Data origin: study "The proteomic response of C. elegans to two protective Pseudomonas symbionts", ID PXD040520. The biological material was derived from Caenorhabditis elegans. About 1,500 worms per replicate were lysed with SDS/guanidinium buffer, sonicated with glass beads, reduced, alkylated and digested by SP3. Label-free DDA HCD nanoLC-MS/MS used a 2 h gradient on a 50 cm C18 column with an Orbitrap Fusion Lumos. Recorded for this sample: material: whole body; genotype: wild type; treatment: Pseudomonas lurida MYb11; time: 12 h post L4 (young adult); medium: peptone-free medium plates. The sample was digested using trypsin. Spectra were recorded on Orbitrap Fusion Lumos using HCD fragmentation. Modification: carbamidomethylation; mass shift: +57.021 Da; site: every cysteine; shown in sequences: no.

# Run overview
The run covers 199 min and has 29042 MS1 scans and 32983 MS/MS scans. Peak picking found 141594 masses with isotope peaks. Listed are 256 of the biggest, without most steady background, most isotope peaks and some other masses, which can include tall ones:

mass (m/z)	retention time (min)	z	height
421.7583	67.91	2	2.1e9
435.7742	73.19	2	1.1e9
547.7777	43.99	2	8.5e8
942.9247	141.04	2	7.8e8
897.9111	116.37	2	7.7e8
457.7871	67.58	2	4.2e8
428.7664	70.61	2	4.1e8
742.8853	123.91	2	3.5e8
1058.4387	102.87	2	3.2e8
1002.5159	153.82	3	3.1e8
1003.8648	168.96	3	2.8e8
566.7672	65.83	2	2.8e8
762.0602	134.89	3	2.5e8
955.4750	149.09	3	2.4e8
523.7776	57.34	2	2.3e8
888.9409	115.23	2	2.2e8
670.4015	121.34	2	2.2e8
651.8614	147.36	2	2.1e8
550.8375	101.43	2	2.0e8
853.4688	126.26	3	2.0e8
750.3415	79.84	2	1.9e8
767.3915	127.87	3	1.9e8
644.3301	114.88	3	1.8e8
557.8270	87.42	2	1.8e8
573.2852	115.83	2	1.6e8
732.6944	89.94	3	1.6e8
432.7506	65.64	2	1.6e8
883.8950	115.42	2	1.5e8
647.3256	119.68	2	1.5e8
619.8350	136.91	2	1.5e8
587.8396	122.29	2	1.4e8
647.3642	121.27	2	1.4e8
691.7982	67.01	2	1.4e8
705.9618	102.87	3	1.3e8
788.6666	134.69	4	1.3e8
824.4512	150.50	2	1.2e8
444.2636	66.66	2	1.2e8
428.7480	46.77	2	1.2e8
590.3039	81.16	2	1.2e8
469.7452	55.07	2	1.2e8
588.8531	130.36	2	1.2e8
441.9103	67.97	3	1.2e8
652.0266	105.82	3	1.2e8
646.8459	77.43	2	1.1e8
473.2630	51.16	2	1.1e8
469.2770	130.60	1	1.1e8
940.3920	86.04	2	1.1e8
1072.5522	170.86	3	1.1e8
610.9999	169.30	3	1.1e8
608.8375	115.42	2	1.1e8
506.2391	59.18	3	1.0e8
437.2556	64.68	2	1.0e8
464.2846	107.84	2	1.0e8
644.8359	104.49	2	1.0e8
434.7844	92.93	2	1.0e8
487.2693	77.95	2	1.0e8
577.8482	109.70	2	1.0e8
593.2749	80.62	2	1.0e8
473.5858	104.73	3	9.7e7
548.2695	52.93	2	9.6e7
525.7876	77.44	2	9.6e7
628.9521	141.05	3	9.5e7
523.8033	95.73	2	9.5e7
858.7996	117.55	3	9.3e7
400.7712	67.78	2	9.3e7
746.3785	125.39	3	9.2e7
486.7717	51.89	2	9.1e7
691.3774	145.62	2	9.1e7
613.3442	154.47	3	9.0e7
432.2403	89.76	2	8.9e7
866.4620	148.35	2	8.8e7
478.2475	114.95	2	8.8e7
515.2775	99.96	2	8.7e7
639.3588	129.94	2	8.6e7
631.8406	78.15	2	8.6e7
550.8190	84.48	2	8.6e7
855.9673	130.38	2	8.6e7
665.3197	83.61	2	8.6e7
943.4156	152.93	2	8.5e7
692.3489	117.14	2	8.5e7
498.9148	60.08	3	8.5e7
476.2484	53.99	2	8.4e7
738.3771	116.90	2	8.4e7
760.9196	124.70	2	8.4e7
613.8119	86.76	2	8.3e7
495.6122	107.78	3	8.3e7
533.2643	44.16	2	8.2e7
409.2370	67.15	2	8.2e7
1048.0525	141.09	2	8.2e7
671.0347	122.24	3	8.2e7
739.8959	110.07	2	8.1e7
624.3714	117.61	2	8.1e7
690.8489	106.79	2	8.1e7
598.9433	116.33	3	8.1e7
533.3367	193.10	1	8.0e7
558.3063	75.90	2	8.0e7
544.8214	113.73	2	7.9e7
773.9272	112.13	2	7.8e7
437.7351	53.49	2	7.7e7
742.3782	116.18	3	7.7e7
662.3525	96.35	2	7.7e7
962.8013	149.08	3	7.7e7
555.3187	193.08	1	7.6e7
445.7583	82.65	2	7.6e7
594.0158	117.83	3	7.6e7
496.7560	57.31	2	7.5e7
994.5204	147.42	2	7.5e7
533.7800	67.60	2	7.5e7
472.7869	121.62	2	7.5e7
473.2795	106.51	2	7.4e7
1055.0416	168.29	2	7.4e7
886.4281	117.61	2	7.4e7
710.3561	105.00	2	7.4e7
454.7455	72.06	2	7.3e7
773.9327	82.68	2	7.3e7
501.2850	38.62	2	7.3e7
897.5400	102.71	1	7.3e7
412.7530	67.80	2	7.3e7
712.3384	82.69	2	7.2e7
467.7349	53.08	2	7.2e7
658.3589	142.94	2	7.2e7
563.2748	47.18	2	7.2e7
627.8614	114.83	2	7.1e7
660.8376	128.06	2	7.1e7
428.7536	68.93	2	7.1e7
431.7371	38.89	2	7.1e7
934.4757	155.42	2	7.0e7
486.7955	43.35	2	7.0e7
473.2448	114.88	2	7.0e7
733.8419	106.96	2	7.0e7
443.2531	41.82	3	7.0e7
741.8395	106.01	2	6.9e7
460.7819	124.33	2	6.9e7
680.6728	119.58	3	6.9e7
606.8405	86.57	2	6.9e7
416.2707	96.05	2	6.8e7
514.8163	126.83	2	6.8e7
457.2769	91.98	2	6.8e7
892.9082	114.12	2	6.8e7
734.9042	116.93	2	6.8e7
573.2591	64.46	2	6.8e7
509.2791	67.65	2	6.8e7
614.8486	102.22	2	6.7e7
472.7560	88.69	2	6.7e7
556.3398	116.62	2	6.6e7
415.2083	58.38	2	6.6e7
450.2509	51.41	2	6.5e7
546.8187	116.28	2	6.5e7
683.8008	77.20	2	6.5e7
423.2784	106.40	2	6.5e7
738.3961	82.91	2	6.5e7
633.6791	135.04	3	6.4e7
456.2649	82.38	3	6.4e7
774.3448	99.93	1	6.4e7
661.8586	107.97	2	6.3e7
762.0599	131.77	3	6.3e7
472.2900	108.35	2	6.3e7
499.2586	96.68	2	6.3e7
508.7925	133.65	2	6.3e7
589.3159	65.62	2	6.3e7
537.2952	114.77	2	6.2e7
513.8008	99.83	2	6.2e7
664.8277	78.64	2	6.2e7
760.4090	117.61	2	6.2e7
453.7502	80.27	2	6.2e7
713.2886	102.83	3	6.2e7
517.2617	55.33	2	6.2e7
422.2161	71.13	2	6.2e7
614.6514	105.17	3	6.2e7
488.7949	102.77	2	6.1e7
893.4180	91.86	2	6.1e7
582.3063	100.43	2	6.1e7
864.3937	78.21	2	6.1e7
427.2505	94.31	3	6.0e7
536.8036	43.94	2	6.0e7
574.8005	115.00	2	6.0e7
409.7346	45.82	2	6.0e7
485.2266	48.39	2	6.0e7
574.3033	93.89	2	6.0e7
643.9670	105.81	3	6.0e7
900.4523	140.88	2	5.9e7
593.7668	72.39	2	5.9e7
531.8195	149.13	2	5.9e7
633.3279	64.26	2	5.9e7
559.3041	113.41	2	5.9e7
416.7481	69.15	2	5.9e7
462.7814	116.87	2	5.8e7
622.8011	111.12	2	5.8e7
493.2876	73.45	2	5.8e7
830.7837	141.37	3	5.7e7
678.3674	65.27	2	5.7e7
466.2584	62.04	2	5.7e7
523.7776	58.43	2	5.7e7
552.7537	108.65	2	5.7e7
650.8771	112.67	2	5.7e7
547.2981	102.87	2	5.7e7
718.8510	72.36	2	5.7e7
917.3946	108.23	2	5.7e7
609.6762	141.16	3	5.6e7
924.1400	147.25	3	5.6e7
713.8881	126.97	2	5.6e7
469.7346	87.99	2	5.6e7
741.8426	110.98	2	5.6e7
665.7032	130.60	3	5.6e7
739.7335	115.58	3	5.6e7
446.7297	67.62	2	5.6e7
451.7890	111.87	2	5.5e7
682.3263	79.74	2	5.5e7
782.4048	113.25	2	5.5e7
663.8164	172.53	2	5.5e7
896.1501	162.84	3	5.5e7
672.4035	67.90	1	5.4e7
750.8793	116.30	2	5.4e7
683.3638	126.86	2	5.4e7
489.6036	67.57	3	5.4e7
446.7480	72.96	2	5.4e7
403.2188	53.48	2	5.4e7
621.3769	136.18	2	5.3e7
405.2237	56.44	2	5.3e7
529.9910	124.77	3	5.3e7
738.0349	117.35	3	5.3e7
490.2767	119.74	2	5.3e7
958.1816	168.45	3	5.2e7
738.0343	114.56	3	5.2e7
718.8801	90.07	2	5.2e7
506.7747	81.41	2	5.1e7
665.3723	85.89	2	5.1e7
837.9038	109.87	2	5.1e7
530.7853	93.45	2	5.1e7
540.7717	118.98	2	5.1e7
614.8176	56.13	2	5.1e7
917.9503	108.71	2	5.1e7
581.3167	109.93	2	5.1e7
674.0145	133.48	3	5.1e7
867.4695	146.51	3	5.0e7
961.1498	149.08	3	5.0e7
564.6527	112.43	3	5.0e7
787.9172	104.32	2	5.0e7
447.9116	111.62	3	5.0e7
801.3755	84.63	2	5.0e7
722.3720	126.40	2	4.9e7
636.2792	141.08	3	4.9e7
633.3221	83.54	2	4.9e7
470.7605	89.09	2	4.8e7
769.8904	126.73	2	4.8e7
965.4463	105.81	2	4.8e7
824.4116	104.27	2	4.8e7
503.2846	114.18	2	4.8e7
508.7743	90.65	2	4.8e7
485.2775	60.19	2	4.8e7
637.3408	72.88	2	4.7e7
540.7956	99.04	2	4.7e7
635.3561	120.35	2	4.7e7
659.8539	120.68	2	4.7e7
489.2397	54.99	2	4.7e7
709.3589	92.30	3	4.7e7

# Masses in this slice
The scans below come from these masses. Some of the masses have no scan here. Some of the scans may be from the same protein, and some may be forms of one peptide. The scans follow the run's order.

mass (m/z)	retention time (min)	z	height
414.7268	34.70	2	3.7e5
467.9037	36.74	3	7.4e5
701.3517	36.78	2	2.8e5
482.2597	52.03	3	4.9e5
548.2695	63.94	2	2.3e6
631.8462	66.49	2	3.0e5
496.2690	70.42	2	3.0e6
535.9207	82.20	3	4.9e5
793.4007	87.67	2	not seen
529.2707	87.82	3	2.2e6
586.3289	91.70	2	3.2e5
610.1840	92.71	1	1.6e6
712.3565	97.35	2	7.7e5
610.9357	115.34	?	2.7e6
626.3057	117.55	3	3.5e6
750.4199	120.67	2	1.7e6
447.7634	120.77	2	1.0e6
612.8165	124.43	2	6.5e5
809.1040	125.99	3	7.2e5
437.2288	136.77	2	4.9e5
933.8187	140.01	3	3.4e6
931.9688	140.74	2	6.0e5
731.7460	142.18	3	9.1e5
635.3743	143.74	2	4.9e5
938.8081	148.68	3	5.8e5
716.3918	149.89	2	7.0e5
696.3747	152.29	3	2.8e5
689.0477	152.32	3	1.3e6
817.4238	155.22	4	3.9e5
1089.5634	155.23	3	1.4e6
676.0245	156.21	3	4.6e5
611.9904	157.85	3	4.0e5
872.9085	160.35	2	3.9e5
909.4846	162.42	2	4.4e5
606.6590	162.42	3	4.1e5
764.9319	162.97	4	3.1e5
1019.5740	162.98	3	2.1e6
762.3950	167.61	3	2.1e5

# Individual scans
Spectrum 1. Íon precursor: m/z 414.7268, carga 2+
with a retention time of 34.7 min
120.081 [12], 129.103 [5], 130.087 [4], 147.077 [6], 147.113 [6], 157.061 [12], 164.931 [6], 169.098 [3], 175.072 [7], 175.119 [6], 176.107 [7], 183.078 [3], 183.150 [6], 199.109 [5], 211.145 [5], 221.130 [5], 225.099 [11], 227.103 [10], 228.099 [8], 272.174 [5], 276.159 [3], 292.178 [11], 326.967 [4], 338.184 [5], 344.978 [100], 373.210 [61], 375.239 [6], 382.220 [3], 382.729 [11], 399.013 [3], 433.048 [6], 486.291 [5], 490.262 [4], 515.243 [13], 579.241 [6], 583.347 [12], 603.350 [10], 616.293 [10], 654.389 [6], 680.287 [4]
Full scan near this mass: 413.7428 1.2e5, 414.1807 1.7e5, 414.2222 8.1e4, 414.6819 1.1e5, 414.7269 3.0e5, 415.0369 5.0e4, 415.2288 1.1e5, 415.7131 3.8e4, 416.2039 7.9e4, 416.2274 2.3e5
Best match: SSAPIPEK
Posterior probability: 99%
From: La-related protein 1 (larp-1, D5MCN2)
Ions assigned:
y1-H2O 129.103
y1-NH3 130.087
a2 147.077
y1 147.113
b2-H2O 157.061
b2 175.072
b3-H2O 228.099
y2 276.159
y5++ 292.178
y3 373.210
y4 486.291
y5 583.347
y6 654.389

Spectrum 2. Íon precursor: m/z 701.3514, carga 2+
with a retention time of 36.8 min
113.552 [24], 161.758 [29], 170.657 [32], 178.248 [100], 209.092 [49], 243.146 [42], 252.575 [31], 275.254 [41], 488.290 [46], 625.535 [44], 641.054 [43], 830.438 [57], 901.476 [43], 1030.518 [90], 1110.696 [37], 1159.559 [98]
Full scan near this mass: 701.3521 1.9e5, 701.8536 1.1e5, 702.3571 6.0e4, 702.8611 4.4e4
Best match: NKEEAEAAAAAAQK
Posterior probability: 90%
From: La-related protein 1 (larp-1, D5MCN2)
Ions assigned:
b2 243.146
y9 830.438
y10 901.476
y11 1030.518
y12 1159.559

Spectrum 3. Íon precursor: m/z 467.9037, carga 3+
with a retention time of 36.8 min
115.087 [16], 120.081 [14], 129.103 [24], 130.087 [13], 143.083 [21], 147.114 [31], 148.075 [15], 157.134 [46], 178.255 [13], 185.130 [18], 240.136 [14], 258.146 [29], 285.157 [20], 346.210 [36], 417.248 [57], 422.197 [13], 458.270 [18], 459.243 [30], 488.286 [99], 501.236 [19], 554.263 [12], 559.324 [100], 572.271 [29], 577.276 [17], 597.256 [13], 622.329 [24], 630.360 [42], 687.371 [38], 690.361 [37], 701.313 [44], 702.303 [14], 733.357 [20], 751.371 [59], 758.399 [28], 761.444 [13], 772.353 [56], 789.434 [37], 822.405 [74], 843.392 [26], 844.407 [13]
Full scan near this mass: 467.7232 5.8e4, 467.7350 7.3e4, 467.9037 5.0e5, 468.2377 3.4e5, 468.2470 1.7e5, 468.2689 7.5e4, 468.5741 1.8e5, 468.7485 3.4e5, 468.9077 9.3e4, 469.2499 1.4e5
Best match: NKEEAEAAAAAAQK
Posterior probability: 99%
From: La-related protein 1 (larp-1, D5MCN2)
Ions assigned:
AA-CO internal 115.087
y1-H2O 129.103
y1-NH3 130.087
AA internal 143.083
y1 147.114
y2-NH3 258.146
AAAA internal 285.157
y3 346.210
y4 417.248
b8++ 422.197
y5 488.286
b4 501.236
b5-H2O 554.263
y6 559.324
b5 572.271
y7 630.360
b6 701.313
b7 772.353
b8 843.392

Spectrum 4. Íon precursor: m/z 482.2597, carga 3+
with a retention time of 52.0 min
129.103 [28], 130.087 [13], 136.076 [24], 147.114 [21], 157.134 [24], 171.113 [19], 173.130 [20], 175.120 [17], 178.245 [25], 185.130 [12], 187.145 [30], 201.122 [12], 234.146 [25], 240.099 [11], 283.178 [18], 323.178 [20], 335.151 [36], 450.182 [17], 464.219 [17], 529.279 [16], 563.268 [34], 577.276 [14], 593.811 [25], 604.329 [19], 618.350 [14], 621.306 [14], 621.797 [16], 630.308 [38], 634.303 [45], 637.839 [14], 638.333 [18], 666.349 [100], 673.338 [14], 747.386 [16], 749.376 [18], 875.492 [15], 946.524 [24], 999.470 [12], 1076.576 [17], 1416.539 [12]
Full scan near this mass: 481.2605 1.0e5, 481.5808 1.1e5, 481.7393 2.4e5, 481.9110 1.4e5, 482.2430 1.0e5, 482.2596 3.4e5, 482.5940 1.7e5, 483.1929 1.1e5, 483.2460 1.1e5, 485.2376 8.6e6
Best match: LGAQEAKEDGLVSK
Posterior probability: 99%
From: Probable enoyl-CoA hydratase, mitochondrial (ech-7, Q9NEZ8)
Ions assigned:
y1-H2O 129.103
y1-NH3 130.087
y1 147.114
b2 171.113
y2 234.146
y10-H2O++ 529.279
y11-NH3++ 593.811
y6 618.350
y12++ 637.839
y13++ 666.349
y7 747.386
y8 875.492
y9 946.524
b10 999.470

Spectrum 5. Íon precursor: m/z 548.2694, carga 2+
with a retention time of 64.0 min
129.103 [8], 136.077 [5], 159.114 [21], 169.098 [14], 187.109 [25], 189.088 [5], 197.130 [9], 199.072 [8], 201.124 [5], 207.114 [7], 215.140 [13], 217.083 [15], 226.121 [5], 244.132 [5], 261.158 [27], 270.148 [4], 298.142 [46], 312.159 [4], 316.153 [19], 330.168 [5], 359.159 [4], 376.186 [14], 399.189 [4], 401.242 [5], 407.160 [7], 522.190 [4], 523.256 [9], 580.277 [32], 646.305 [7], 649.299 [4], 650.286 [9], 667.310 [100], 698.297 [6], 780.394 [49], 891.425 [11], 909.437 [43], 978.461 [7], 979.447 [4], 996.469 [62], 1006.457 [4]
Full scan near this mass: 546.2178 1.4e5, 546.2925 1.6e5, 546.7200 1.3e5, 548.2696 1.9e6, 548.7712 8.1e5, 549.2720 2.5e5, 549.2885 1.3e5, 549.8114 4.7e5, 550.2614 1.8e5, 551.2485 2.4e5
Best match: VSEISGFDNK
Posterior probability: 99%
From: Putative phospholipase B-like 3 (Y54F10AM.8, Q9BL07)
Ions assigned:
y1-H2O 129.103
a2 159.114
b2-H2O 169.098
b2 187.109
SE-CO internal 189.088
SE-H2O internal 199.072
IS internal 201.124
SE internal 217.083
y2-NH3 244.132
y2 261.158
b3-H2O 298.142
SEI-H2O internal 312.159
b3 316.153
SEI internal 330.168
y3-NH3 359.159
y3 376.186
SGFD internal 407.160
y4 523.256
y5 580.277
y6-H2O 649.299
y6-NH3 650.286
y6 667.310
y7 780.394
y8-H2O 891.425
y8 909.437
y9-H2O 978.461
y9-NH3 979.447
y9 996.469

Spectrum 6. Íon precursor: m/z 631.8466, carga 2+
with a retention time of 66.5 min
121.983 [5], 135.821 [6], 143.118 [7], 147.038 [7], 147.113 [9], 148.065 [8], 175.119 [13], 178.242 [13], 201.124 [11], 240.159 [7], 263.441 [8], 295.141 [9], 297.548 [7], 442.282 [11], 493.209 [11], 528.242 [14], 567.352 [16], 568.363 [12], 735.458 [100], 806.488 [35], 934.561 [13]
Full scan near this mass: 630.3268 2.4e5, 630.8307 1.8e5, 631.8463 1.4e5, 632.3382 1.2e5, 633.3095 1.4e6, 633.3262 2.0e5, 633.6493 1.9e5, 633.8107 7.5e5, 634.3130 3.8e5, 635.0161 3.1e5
Best match: SGPSQAPPVPAVR
Posterior probability: 90%
From: protein kinase C (pkn-1, A0A4V0ILM7)
Ions assigned:
y1 175.119
y4 442.282
b6 528.242
y7 735.458
y8 806.488
y9 934.561

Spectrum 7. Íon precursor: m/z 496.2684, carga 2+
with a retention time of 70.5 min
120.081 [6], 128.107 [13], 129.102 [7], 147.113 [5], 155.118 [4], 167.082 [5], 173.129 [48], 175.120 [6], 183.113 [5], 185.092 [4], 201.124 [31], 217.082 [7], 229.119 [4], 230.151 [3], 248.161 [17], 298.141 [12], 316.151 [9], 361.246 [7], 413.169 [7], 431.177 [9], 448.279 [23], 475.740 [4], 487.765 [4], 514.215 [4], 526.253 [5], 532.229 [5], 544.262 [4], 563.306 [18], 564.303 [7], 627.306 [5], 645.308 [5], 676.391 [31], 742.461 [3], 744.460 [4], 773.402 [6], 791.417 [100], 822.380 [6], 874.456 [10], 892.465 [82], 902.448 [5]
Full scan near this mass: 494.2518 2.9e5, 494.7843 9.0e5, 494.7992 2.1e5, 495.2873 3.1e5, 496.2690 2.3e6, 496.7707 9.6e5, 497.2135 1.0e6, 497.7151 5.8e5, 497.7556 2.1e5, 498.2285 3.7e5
Best match: VTDIDSLTK
Posterior probability: 99%
From: Putative phospholipase B-like 3 (Y54F10AM.8, Q9BL07)
Ions assigned:
y1-H2O 129.102
y1 147.113
a2 173.129
b2-H2O 183.113
b2 201.124
TD internal 217.082
DI internal 229.119
y2-H2O 230.151
y2 248.161
b3-H2O 298.141
b3 316.151
y3 361.246
DIDS internal 431.177
y4 448.279
b5-H2O 526.253
b5 544.262
y5 563.306
y6 676.391
y7-H2O 773.402
y7 791.417
y8-H2O 874.456
y8 892.465

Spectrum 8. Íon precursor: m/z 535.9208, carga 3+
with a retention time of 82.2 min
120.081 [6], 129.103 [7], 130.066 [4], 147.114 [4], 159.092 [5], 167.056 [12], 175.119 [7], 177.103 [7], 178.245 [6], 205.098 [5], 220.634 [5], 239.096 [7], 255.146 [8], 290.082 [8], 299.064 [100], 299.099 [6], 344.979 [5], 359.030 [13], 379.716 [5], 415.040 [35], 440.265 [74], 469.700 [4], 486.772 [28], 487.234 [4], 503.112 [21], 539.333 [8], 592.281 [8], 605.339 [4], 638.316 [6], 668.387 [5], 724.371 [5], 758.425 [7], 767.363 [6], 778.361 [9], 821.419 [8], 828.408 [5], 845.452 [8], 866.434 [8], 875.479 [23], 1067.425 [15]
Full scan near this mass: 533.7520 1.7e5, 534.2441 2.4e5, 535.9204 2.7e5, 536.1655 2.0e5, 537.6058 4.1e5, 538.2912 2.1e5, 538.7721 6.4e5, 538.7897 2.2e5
Best match: KAYNDWCEVPAPR
Posterior probability: 99%
From: Putative aldehyde dehydrogenase family 7 member A1 homolog (alh-9, P46562)
Ions assigned:
immonium W 159.092
y1 175.119
y4++ 220.634
y2-NH3 255.146
y4 440.265
b7++ 469.700
y5 539.333
b5 592.281
y6 668.387
b6 778.361
y7 828.408
b8 1067.425

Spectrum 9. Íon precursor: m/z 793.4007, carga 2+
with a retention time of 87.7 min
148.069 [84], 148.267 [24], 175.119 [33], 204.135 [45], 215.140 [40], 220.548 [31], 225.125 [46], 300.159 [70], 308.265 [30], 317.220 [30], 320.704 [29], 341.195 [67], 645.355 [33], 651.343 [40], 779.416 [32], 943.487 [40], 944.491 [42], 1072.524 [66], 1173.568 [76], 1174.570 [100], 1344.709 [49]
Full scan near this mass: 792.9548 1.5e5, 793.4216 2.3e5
Best match: ELGLTENNAGVFHGK
Posterior probability: 90%
From: Putative aldehyde dehydrogenase family 7 member A1 homolog (alh-9, P46562)
Ions assigned:
y2 204.135
a2 215.140
b2-H2O 225.125
b3 300.159
y3 341.195
y9 943.487
y9 13C 944.491
y10 1072.524
y11 1173.568
y11 13C 1174.570

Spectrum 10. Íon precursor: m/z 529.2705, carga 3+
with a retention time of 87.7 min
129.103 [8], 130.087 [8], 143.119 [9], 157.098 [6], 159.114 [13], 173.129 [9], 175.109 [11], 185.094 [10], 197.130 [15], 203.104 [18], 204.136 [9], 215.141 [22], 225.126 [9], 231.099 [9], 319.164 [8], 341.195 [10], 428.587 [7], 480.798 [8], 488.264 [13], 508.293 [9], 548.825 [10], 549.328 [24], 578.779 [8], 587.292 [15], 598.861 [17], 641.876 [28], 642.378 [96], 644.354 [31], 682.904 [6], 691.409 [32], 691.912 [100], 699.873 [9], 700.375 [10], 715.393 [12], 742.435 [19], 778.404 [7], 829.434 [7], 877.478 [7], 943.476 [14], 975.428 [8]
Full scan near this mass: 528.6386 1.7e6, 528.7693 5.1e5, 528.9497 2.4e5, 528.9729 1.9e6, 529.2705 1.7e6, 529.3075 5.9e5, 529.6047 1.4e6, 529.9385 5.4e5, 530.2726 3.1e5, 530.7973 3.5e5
Same neutral mass as scan 9, in a different charge state and at about the same time. The peaks in common include that scan's y2, y3 and y9.
Best match: ELGLTENNAGVFHGK
Posterior probability: 99%
From: Putative aldehyde dehydrogenase family 7 member A1 homolog (alh-9, P46562)
Ions assigned:
y1-H2O 129.103
y1-NH3 130.087
y2 204.136
a2 215.141
b2-H2O 225.126
y3 341.195
y4 488.264
y11-NH3++ 578.779
y11++ 587.292
y6 644.354
y7 715.393
y8 829.434
y9 943.476

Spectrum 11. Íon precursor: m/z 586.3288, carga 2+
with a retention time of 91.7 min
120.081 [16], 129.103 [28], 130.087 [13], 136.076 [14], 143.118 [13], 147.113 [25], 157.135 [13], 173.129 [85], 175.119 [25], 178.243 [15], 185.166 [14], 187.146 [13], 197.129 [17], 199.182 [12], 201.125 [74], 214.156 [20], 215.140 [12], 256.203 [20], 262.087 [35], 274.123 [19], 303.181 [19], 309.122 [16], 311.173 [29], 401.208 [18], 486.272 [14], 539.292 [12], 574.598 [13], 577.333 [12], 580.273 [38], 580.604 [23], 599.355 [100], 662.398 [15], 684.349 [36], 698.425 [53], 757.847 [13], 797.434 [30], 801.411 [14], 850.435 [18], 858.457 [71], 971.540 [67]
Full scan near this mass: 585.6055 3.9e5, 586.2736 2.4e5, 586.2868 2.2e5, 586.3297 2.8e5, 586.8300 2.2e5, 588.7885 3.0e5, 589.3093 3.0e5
Best match: TVICVPNVAAK
Posterior probability: 99%
From: TBC1 domain family member 15 (tbc-14, A0A164D380)
Ions assigned:
y1-H2O 129.103
y1-NH3 130.087
y1 147.113
a2 173.129
VP internal 197.129
b2 201.125
IC internal 274.123
VPN internal 311.173
y9++ 486.272
p-H2O++ 577.333
y6 599.355
y7 698.425
y8 858.457
y9 971.540

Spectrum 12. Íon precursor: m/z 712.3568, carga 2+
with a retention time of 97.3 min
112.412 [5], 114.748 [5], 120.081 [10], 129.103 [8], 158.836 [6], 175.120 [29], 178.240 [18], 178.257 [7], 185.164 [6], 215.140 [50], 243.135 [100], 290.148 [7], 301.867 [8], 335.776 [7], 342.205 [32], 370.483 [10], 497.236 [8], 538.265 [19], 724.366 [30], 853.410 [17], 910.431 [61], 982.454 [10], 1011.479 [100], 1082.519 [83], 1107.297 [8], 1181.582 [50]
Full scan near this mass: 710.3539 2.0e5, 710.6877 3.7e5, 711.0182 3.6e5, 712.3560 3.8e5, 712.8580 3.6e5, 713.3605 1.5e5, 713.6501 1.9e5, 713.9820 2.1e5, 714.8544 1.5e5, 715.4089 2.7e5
Best match: no confident match

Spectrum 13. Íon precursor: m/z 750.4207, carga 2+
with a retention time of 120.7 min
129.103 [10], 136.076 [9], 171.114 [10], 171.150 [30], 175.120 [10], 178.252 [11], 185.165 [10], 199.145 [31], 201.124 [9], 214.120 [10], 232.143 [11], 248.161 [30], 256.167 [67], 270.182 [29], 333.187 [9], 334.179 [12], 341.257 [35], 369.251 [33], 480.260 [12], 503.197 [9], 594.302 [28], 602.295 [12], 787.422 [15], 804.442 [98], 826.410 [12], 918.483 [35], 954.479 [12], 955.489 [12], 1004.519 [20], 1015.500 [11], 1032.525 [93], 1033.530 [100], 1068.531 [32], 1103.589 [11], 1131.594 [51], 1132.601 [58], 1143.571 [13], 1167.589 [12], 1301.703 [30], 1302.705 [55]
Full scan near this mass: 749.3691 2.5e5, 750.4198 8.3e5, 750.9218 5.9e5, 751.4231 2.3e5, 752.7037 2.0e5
Best match: VVGLVNNPINFTGR
Posterior probability: 99%
From: Adenylosuccinate lyase (adsl-1, Q21774)
Ions assigned:
GL internal 171.114
a2 171.150
y1 175.120
b2 199.145
VN internal 214.120
y2 232.143
b3 256.167
VGL internal 270.182
y3 333.187
a4 341.257
b4 369.251
y4 480.260
y5 594.302
y7 804.442
y8 918.483
y9-NH3 1015.500
y9 1032.525
y9 13C 1033.530
y10 1131.594
y10 13C 1132.601
y12 1301.703

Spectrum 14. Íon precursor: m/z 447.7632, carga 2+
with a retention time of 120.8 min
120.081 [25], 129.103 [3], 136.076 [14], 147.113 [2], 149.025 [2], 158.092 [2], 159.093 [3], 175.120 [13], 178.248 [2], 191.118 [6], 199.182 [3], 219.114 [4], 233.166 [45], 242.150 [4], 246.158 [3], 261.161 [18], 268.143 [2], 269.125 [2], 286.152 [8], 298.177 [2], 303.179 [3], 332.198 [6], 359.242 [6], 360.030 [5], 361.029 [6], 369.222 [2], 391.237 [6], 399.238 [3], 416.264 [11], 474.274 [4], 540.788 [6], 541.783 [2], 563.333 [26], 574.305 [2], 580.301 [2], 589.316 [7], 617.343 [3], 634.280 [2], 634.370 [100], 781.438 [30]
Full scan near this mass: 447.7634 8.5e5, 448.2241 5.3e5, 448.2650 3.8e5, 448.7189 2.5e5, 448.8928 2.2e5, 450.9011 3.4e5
Best match: LFAFLQR
Posterior probability: 99%
From: La-related protein 1 (larp-1, D5MCN2)
Ions assigned:
immonium F 120.081
y1-NH3 158.092
y1 175.120
FA-CO internal 191.118
FA internal 219.114
a2 233.166
LQ internal 242.150
b2 261.161
y2-NH3 286.152
y2 303.179
b3 332.198
y3-NH3 399.238
y3 416.264
y4 563.333
y5-NH3 617.343
y5 634.370
y6 781.438

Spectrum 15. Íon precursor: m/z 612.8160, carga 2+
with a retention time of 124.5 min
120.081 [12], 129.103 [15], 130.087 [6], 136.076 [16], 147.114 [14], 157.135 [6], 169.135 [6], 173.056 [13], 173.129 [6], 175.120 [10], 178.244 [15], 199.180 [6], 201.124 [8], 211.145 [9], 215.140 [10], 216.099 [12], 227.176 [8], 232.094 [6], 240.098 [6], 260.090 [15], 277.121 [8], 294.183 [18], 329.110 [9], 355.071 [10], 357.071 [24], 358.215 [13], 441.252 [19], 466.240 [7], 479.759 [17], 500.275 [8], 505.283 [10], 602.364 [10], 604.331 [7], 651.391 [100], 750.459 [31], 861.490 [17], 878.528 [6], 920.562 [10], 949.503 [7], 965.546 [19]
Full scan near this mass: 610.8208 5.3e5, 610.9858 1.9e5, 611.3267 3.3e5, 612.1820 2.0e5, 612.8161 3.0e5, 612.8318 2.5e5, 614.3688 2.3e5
Best match: DGSSQVPLFFK
Posterior probability: 99%
From: TBC1 domain family member 15 (tbc-14, A0A164D380)
Ions assigned:
immonium F 120.081
y1-H2O 129.103
y1-NH3 130.087
y1 147.114
b2 173.056
PL internal 211.145
SQ internal 216.099
a3 232.094
b3 260.090
y2 294.183
b4-H2O 329.110
PLF internal 358.215
y3 441.252
PLFF internal 505.283
y5 651.391
y6 750.459
y7-NH3 861.490
y8 965.546

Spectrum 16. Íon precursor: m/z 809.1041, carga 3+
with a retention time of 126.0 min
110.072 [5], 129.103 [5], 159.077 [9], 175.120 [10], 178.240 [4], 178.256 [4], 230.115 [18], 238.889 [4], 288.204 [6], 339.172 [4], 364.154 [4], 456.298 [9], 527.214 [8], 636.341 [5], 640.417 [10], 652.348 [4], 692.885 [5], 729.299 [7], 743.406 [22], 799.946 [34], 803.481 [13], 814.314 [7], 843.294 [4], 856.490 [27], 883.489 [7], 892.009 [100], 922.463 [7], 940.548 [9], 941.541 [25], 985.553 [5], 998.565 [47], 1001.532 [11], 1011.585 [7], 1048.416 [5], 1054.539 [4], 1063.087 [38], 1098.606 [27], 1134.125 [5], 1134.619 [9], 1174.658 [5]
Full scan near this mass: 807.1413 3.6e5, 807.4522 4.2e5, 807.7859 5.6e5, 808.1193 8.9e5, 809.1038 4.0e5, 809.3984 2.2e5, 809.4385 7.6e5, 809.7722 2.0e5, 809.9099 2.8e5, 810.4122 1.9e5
Best match: TGAAENVALITLNRPSALNALCR
Posterior probability: 99%
From: Probable enoyl-CoA hydratase, mitochondrial (ech-7, Q9NEZ8)
Ions assigned:
b2 159.077
y1 175.120
b3 230.115
b6-NH3 527.214
y11++ 636.341
y12++ 692.885
y13++ 743.406
y14++ 799.946
y15++ 856.490
y16-NH3++ 883.489
y16++ 892.009
y17++ 941.541
y18++ 998.565
y9 1001.532
y19++ 1063.087
y20++ 1098.606
y21++ 1134.125
y21++ 13C 1134.619

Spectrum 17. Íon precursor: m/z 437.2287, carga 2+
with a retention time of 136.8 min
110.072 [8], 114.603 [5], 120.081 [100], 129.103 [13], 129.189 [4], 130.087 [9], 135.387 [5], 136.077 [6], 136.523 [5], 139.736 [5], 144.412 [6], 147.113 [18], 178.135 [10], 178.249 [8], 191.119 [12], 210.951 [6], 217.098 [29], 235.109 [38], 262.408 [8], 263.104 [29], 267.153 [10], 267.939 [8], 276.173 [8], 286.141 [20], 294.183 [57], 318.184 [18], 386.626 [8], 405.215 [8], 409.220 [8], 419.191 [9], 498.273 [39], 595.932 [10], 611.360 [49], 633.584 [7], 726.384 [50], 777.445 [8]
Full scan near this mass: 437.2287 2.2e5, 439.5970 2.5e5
Best match: FDLGFFK
Posterior probability: 99%
From: TIP41-like protein (C02C2.6, P34274)
Ions assigned:
immonium F 120.081
y1-H2O 129.103
y1-NH3 130.087
y1 147.113
a2 235.109
b2 263.104
y2-H2O 276.173
DLG internal 286.141
y2 294.183
LGF internal 318.184
y4 498.273
y5 611.360
y6 726.384

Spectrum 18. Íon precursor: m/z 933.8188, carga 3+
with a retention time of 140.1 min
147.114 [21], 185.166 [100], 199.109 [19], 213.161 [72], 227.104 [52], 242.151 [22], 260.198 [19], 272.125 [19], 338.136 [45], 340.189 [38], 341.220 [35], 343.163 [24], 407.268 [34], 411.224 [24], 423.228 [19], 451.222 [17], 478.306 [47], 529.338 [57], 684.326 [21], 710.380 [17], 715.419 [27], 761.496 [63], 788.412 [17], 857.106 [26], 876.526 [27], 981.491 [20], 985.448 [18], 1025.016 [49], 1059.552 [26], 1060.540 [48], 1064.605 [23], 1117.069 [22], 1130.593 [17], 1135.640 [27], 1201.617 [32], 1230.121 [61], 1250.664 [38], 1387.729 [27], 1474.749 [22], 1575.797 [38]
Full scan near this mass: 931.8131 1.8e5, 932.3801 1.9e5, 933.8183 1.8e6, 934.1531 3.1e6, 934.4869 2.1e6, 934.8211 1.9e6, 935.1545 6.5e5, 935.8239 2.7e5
Best match: TSTAPAATAPVTETVTVAATQDWPTLAK
Posterior probability: 60%
Lower-ranked matches: none of these (confidence 40%)
From: La-related protein 1 (larp-1, D5MCN2), if the peptide is right
Ions assigned:
y1 147.114
b3-H2O 272.125
b4-H2O 343.163
y5 529.338
y6 715.419
y9 1059.552
y10 1130.593
y11 1201.617

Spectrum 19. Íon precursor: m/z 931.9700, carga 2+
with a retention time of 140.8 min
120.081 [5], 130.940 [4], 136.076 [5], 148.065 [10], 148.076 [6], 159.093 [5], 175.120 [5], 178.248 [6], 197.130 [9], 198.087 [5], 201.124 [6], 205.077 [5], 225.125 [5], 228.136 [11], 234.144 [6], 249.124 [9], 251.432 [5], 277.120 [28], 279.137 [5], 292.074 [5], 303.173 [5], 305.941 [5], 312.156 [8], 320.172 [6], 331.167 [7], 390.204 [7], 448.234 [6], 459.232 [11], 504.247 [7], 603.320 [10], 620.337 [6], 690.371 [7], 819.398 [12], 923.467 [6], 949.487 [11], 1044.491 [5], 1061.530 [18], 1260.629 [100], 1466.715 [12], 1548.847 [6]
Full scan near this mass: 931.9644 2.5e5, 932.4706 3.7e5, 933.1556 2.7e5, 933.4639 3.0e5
Best match: FELNVPVDSIELCATR
Posterior probability: 90%
From: Apple domain-containing protein (srap-1, G5ECB4)
Ions assigned:
immonium F 120.081
y1 175.120
VP internal 197.130
SI internal 201.124
LN internal 228.136
a2 249.124
b2 277.120
PVD internal 312.156
b3 390.204
b4 504.247
b5 603.320
p-NH3++ 923.467
y8 949.487
y11 1260.629

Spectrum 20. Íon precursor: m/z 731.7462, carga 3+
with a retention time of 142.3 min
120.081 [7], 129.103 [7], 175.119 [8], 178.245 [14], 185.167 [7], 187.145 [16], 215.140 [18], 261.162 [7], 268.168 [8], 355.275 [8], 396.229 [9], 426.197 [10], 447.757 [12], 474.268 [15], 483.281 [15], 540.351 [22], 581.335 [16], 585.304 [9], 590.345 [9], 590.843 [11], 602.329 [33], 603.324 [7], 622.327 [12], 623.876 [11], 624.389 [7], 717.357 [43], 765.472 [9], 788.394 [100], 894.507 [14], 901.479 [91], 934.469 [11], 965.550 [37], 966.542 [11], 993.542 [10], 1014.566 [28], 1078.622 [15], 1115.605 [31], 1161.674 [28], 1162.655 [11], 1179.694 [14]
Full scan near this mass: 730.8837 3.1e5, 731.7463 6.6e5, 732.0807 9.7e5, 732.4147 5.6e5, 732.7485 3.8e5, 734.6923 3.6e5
Best match: KLINAPQEALTILADQGLER
Posterior probability: 99%
From: Adenylosuccinate lyase (adsl-1, Q21774)
Ions assigned:
y1 175.119
LT-CO internal 187.145
LT internal 215.140
b3 355.275
INAP internal 396.229
b8++ 447.757
y4 474.268
b9++ 483.281
b5 540.351
b11-H2O++ 581.335
y5-NH3 585.304
b11++ 590.345
b11++ 13C 590.843
y5 602.329
y6 717.357
b7 765.472
y7 788.394
b8 894.507
y8 901.479
b9 965.550
y9 1014.566
b10 1078.622
y10 1115.605
b11-H2O 1161.674
b11-NH3 1162.655
b11 1179.694

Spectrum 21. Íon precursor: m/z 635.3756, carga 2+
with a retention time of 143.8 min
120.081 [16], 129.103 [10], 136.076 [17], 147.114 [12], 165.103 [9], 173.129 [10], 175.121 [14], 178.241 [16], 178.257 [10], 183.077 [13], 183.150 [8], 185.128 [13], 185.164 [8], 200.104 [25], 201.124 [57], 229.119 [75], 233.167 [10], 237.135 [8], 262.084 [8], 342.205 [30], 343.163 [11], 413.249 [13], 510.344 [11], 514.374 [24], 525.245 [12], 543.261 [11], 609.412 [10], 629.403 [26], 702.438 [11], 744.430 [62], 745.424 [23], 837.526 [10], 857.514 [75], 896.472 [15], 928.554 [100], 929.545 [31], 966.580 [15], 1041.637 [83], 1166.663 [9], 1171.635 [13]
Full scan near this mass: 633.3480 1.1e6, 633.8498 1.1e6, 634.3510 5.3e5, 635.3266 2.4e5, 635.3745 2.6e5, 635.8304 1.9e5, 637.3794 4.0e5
Best match: VELAIDDLIIR
Posterior probability: 99%
From: protein kinase C (pkn-1, A0A4V0ILM7)
Ions assigned:
y1 175.121
LA internal 185.128
a2 201.124
b2 229.119
b3 342.205
y4 514.374
y5 629.403
y6 744.430
y7 857.514
y8 928.554
y9 1041.637

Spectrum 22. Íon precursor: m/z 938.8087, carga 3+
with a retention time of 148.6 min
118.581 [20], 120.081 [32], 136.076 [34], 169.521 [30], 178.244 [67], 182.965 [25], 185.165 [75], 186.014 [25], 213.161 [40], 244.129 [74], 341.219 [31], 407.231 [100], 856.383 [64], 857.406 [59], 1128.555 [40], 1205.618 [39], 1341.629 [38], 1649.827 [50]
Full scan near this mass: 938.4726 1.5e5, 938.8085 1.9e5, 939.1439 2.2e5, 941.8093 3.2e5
Best match: VLQAFGELLEPFEKDQIGSSAM(+15.99)PYK via the M+1 peak
Posterior probability: 60%
Lower-ranked matches: none of these (confidence 40%)
From: Adenylosuccinate lyase (adsl-1, Q21774), if the peptide is right
Ions assigned:
immonium F 120.081
immonium Y 136.076
a2 185.165
b2 213.161
KD internal 244.129
b3 341.219
y3 407.231
y8 856.383
y15++ 857.406
y15-CH4SO 1649.827

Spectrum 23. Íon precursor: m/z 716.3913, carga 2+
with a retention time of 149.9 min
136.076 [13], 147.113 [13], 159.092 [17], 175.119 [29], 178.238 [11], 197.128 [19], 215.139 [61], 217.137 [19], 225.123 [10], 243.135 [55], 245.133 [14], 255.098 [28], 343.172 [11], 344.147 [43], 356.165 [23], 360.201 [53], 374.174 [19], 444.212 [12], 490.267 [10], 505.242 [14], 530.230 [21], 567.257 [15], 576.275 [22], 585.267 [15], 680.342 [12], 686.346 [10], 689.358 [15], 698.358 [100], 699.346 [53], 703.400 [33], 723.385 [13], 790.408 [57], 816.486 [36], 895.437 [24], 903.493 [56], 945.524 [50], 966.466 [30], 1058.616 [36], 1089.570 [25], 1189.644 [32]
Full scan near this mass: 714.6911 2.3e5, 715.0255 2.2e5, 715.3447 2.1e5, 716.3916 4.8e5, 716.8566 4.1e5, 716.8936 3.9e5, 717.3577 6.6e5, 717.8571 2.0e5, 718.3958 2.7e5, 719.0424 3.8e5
Best match: ELMLELSENLLK
Posterior probability: 99%
From: Probable enoyl-CoA hydratase, mitochondrial (ech-7, Q9NEZ8)
Ions assigned:
y1 147.113
a2 215.139
b2-H2O 225.123
b2 243.135
b3-H2O 356.165
b3 374.174
LSEN internal 444.212
y6 703.400
y7 816.486
y8 945.524
y9 1058.616
y10 1189.644

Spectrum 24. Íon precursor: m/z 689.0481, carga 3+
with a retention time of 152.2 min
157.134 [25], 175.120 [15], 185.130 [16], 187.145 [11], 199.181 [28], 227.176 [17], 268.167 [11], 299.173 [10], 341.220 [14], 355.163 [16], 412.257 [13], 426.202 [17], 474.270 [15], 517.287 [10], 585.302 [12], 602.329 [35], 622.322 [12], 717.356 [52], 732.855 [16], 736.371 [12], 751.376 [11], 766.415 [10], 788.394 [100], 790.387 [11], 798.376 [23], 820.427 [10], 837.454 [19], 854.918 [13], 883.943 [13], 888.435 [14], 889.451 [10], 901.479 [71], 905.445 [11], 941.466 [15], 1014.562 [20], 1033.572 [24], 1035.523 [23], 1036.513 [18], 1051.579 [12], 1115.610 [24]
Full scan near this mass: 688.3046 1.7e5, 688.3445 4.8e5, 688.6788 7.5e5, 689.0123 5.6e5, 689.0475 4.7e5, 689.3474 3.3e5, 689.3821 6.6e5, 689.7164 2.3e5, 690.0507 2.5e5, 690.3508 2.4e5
Compared with scan 20, the neutral mass is about 128.09 Da lighter. The peaks in common include scan 20's y1, y4, y5, y6, y7, y8, y9 and y10. Moved by the same mass: scan 20's b3 to 227.176 (b2 here), b5 to 412.257 (b4 here), b8 to 766.415 (b7 here), b9 to 837.454 (b8 here), b11 to 1051.579 (b10 here).
Best match: LINAPQEALTILADQGLER
Posterior probability: 99%
From: Adenylosuccinate lyase (adsl-1, Q21774)
Ions assigned:
AL-CO internal 157.134
y1 175.120
AL internal 185.130
a2 199.181
b2 227.176
INA internal 299.173
b3 341.220
PQE internal 355.163
b4 412.257
APQE internal 426.202
y4 474.270
y5-NH3 585.302
y5 602.329
y6 717.356
b7 766.415
y7 788.394
b8-NH3 820.427
b8 837.454
y8 901.479
y9 1014.562
b10-H2O 1033.572
b10 1051.579
y10 1115.610

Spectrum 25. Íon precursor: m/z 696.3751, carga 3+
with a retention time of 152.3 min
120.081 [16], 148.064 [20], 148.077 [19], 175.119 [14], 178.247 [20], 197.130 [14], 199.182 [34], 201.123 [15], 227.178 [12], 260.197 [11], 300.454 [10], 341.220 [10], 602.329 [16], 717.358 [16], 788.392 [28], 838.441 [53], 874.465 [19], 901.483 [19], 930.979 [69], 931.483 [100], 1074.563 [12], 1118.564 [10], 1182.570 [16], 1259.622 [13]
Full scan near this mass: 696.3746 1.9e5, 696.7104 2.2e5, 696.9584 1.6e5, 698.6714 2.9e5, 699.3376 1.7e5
Best match: LINAPQEALTILADQGLER with a sodium ion in place of a proton (+21.982 Da) (unlocalised)
Posterior probability: 40%
Lower-ranked matches: none of these (confidence 60%)
From: Adenylosuccinate lyase (adsl-1, Q21774), if the peptide is right
Ions assigned:
y1 175.119
a2 199.182
b2 227.178
b3 341.220
y5 602.329
y6 717.358
b7 788.392
y15++ 838.441
y8 901.483
y17++ 930.979
y17++ 13C 931.483

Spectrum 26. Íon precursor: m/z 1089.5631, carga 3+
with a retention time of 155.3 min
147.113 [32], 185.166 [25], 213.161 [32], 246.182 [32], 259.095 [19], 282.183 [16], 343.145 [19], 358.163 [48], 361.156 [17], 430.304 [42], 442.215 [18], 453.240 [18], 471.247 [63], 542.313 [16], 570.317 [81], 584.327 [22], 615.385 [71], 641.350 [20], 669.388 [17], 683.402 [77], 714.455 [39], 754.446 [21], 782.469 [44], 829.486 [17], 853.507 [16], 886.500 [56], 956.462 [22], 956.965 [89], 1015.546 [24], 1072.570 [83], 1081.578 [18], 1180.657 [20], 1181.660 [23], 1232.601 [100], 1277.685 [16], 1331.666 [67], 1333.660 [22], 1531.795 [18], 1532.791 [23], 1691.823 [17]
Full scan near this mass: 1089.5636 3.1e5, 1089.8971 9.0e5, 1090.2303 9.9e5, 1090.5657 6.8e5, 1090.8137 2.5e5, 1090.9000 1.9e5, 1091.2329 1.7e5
Best match: LVEEVLVANNVNPALCSLVCGEGDVGQALVK
Posterior probability: 99%
From: Putative aldehyde dehydrogenase family 7 member A1 homolog (alh-9, P46562)
Ions assigned:
y1 147.113
a2 185.166
b2 213.161
y2 246.182
EE internal 259.095
PAL internal 282.183
LCS-H2O internal 343.145
VEE internal 358.163
LCS internal 361.156
y4 430.304
PALC internal 442.215
b4-H2O 453.240
b4 471.247
b5 570.317
y6 615.385
b6 683.402
y7 714.455
b7 782.469
y8 829.486
b8 853.507
y9 886.500
y10 1015.546
y11 1072.570
b11 1180.657
b11 13C 1181.660
y12 1232.601
b12-NH3 1277.685
y13 1331.666
y15 1531.795
y15 13C 1532.791
y16 1691.823

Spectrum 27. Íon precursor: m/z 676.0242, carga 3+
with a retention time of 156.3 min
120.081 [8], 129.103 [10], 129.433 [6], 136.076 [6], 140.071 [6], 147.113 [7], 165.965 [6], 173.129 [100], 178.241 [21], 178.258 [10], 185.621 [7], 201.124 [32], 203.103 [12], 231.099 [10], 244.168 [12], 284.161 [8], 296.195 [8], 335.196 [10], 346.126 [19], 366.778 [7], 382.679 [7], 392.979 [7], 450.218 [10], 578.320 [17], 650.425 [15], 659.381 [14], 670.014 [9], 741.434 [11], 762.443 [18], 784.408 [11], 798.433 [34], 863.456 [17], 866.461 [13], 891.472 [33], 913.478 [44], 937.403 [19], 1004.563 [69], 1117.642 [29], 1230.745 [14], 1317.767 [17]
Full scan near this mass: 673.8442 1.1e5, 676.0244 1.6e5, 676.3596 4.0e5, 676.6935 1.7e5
Best match: SLTEDYSLILEALKDSTK
Posterior probability: 99%
From: La-related protein 1 (larp-1, D5MCN2)
Ions assigned:
y1-H2O 129.103
immonium Y 136.076
y1 147.113
a2 173.129
b2 201.124
TE-CO internal 203.103
TE internal 231.099
b3-H2O 284.161
y3 335.196
TED internal 346.126
y4 450.218
y5 578.320
y12++ 659.381
p-H2O+++ 670.014
y7 762.443
y14++ 798.433
y8 891.472
y16++ 913.478
y9 1004.563
y10 1117.642
y11 1230.745
y12 1317.767

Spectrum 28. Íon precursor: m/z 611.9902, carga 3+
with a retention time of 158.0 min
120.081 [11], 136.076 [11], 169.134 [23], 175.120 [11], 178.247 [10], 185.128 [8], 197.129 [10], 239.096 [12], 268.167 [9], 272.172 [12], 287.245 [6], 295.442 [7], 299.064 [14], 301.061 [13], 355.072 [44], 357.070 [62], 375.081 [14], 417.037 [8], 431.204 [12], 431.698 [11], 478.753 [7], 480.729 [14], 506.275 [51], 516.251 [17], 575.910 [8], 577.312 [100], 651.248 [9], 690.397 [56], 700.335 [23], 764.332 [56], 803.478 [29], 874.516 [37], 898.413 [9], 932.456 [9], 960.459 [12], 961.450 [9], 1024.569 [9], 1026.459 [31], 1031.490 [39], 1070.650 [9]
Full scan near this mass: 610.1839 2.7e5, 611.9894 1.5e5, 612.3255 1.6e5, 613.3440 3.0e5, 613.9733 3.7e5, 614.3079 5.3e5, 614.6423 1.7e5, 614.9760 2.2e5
Best match: M(+15.99)GPEGYLPVALIASFPR
Posterior probability: 99%
From: La-related protein 1 (larp-1, D5MCN2)
Ions assigned:
immonium F 120.081
immonium Y 136.076
PV-CO internal 169.134
y1 175.120
AL internal 185.128
PV internal 197.129
PVA internal 268.167
y2 272.172
y4 506.275
y5 577.312
b6 651.248
y6 690.397
b7-CH4SO 700.335
b7 764.332
y7 803.478
y8 874.516
a9 932.456
b9 960.459
b10 1031.490
y10 1070.650

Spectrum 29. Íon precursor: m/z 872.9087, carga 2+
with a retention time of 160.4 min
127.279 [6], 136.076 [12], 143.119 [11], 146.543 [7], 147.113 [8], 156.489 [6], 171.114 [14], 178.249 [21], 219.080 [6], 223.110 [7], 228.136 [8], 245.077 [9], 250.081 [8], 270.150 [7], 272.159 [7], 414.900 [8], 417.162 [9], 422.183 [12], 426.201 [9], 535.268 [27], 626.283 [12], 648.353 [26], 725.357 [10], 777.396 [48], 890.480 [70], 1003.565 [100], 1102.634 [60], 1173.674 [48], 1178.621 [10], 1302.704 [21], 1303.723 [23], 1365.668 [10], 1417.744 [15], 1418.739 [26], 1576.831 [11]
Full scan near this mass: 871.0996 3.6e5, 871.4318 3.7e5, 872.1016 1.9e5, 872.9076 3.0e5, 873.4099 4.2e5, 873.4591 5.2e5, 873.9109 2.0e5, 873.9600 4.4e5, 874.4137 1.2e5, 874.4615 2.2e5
Best match: unidentified
Some peaks fit a peptide that may have been co-isolated: GLGTDEAVLIEILCSR (2+, m/z 873.46): b2 171.114, b3 228.136, y3 422.183, y4 535.268, y5 648.353, y6 777.396, y7 890.480, y8 1003.565, y9 1102.634, y11 1302.704, y12 1417.744

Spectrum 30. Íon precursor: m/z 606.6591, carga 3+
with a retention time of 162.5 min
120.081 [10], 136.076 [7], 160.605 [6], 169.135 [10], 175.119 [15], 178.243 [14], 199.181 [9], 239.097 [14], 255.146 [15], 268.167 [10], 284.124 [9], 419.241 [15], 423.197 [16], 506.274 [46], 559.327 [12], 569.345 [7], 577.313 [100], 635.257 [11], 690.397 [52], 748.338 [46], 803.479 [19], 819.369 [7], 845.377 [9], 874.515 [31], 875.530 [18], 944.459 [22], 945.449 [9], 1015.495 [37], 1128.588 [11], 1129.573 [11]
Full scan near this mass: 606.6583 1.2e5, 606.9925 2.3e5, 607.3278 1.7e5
Compared with scan 28, the neutral mass is about 15.99 Da lighter. Shared peaks include that scan's y1, y4, y5, y6, y7 and y8. Moved by the same mass: scan 28's b6 to 635.257, b7 to 748.338, b9 to 944.459, b10 to 1015.495.
Best match: MGPEGYLPVALIASFPR
Posterior probability: 99%
From: La-related protein 1 (larp-1, D5MCN2)
Ions assigned:
immonium F 120.081
immonium Y 136.076
y1 175.119
y2-NH3 255.146
PVA internal 268.167
GPE internal 284.124
y3 419.241
y4 506.274
y5 577.313
b6 635.257
y6 690.397
b7 748.338
y7 803.479
b8 845.377
y8 874.515
b9 944.459
b10 1015.495
b11 1128.588

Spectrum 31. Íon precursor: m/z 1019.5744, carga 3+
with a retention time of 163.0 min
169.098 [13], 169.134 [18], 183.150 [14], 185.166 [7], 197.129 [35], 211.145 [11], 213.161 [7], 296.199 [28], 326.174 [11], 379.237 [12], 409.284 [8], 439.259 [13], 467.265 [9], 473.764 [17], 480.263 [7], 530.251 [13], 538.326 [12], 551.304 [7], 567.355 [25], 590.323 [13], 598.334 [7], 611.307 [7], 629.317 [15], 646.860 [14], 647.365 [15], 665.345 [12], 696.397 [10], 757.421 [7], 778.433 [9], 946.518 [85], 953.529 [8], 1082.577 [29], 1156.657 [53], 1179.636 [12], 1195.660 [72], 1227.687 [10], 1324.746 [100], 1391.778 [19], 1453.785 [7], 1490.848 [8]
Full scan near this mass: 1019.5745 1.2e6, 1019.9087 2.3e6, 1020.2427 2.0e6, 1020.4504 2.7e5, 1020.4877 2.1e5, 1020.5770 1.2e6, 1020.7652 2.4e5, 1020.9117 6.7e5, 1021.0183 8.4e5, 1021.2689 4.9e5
Best match: VATEEVKPVEIPVVLEPAPLPAINAWFK
Posterior probability: 99%
From: La-related protein 1 (larp-1, D5MCN2)
Ions assigned:
PA internal 169.098
PV-CO internal 169.134
IP-CO internal 183.150
VL-CO internal 185.166
PV internal 197.129
IP internal 211.145
VL internal 213.161
PVV internal 296.199
PVE internal 326.174
PAPL internal 379.237
IPVV internal 409.284
PVEI internal 439.259
PAINA internal 467.265
y8++ 473.764
y3 480.263
b5 530.251
PVVLE internal 538.326
y4 551.304
b11++ 598.334
b6-H2O 611.307
b6 629.317
b12++ 646.860
b12++ 13C 647.365
y5 665.345
b13++ 696.397
b7 757.421
y6 778.433
y8 946.518
b9 953.529
b10 1082.577
y10 1156.657
b11 1195.660
y11 1227.687
y12 1324.746
b13 1391.778
y13 1453.785
b14 1490.848

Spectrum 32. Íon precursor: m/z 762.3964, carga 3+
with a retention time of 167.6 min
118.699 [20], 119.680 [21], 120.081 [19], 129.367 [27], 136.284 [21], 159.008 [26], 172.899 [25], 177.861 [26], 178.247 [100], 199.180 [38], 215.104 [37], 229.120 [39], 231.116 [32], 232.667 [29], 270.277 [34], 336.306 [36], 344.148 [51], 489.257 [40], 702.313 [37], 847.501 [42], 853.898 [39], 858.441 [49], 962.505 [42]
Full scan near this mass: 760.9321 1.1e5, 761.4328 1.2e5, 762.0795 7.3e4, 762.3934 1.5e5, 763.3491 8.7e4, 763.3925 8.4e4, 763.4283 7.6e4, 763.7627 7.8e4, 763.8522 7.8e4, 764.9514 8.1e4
Best match: VDEILTAAEAIFHQLSASQNK
Posterior probability: 60%
Lower-ranked matches: none of these (confidence 40%)
From: TBC1 domain family member 15 (tbc-14, A0A164D380), if the peptide is right
Ions assigned:
immonium F 120.081
b2 215.104
b3 344.148
y16++ 858.441
y18-H2O++ 962.505

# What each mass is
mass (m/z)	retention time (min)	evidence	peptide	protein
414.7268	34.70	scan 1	SSAPIPEK	larp-1
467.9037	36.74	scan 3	NKEEAEAAAAAAQK	larp-1
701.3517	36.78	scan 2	NKEEAEAAAAAAQK	larp-1
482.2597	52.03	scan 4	LGAQEAKEDGLVSK	ech-7
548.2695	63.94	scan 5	VSEISGFDNK	Y54F10AM.8
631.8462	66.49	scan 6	SGPSQAPPVPAVR	pkn-1
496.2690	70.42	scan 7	VTDIDSLTK	Y54F10AM.8
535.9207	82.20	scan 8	KAYNDWCEVPAPR	alh-9
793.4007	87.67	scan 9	ELGLTENNAGVFHGK	alh-9
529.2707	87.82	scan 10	ELGLTENNAGVFHGK	alh-9
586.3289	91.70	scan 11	TVICVPNVAAK	tbc-14
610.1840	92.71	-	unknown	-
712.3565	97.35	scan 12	unknown	-
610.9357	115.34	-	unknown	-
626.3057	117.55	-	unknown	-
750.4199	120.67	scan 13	VVGLVNNPINFTGR	adsl-1
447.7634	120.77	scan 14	LFAFLQR	larp-1
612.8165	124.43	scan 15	DGSSQVPLFFK	tbc-14
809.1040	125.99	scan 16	TGAAENVALITLNRPSALNALCR	ech-7
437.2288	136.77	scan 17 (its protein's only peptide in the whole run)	FDLGFFK	C02C2.6 (rests on one peptide)
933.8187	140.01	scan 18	TSTAPAATAPVTETVTVAATQDWPTLAK (uncertain)	larp-1, if the peptide is right
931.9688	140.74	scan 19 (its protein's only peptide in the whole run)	FELNVPVDSIELCATR	srap-1 (rests on one peptide)
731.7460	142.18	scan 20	KLINAPQEALTILADQGLER	adsl-1
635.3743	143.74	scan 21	VELAIDDLIIR	pkn-1
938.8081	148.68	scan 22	VLQAFGELLEPFEKDQIGSSAM(+15.99)PYK via the M+1 peak (uncertain)	adsl-1, if the peptide is right
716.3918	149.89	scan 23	ELMLELSENLLK	ech-7
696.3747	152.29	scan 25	LINAPQEALTILADQGLER plus a sodium ion in place of a proton (+21.982 Da), site not determined (only a guess)	adsl-1, if the peptide is right
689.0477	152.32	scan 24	LINAPQEALTILADQGLER	adsl-1
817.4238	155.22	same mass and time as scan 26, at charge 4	LVEEVLVANNVNPALCSLVCGEGDVGQALVK	alh-9
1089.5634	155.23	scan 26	LVEEVLVANNVNPALCSLVCGEGDVGQALVK	alh-9
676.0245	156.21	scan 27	SLTEDYSLILEALKDSTK	larp-1
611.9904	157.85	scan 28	M(+15.99)GPEGYLPVALIASFPR	larp-1
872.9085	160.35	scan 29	unknown	-
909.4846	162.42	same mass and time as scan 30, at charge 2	MGPEGYLPVALIASFPR	larp-1
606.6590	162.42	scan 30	MGPEGYLPVALIASFPR	larp-1
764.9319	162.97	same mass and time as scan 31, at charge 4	VATEEVKPVEIPVVLEPAPLPAINAWFK	larp-1
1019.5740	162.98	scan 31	VATEEVKPVEIPVVLEPAPLPAINAWFK	larp-1
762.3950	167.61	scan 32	VDEILTAAEAIFHQLSASQNK (uncertain)	tbc-14, if the peptide is right

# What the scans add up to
- Scans 1, 2, 3, 14, 27, 28, 30 and 31: 6 peptides of La-related protein 1 (larp-1, D5MCN2). These scans cover residues 100-141, 163-170, 606-622, 625-642 and 1109-1115 of its 1150 residues. Scan 18 may belong here too.
- Scans 4, 16 and 23: 3 peptides of Probable enoyl-CoA hydratase, mitochondrial (ech-7, Q9NEZ8). These scans cover residues 7-41 and 164-177 of its 256 residues.
- Scans 5 and 7: 2 peptides of Putative phospholipase B-like 3 (Y54F10AM.8, Q9BL07). These scans cover residues 415-424 and 449-457 of its 581 residues.
- Scans 6 and 21: 2 peptides of protein kinase C (pkn-1, A0A4V0ILM7). These scans cover residues 350-360 and 779-791 of its 1137 residues.
- Scans 8, 9, 10 and 26: 3 peptides of Putative aldehyde dehydrogenase family 7 member A1 homolog (alh-9, P46562). These scans cover residues 34-48, 87-99 and 223-253 of its 531 residues.
- Scans 11 and 15: 2 peptides of TBC1 domain family member 15 (tbc-14, A0A164D380). These scans cover residues 37-47 and 145-155 of its 630 residues. Scan 32 may belong here too.
- Scans 13, 20 and 24: 3 peptides of Adenylosuccinate lyase (adsl-1, Q21774). These scans cover residues 306-325 and 433-446 of its 478 residues. Scans 22 and 25 may belong here too.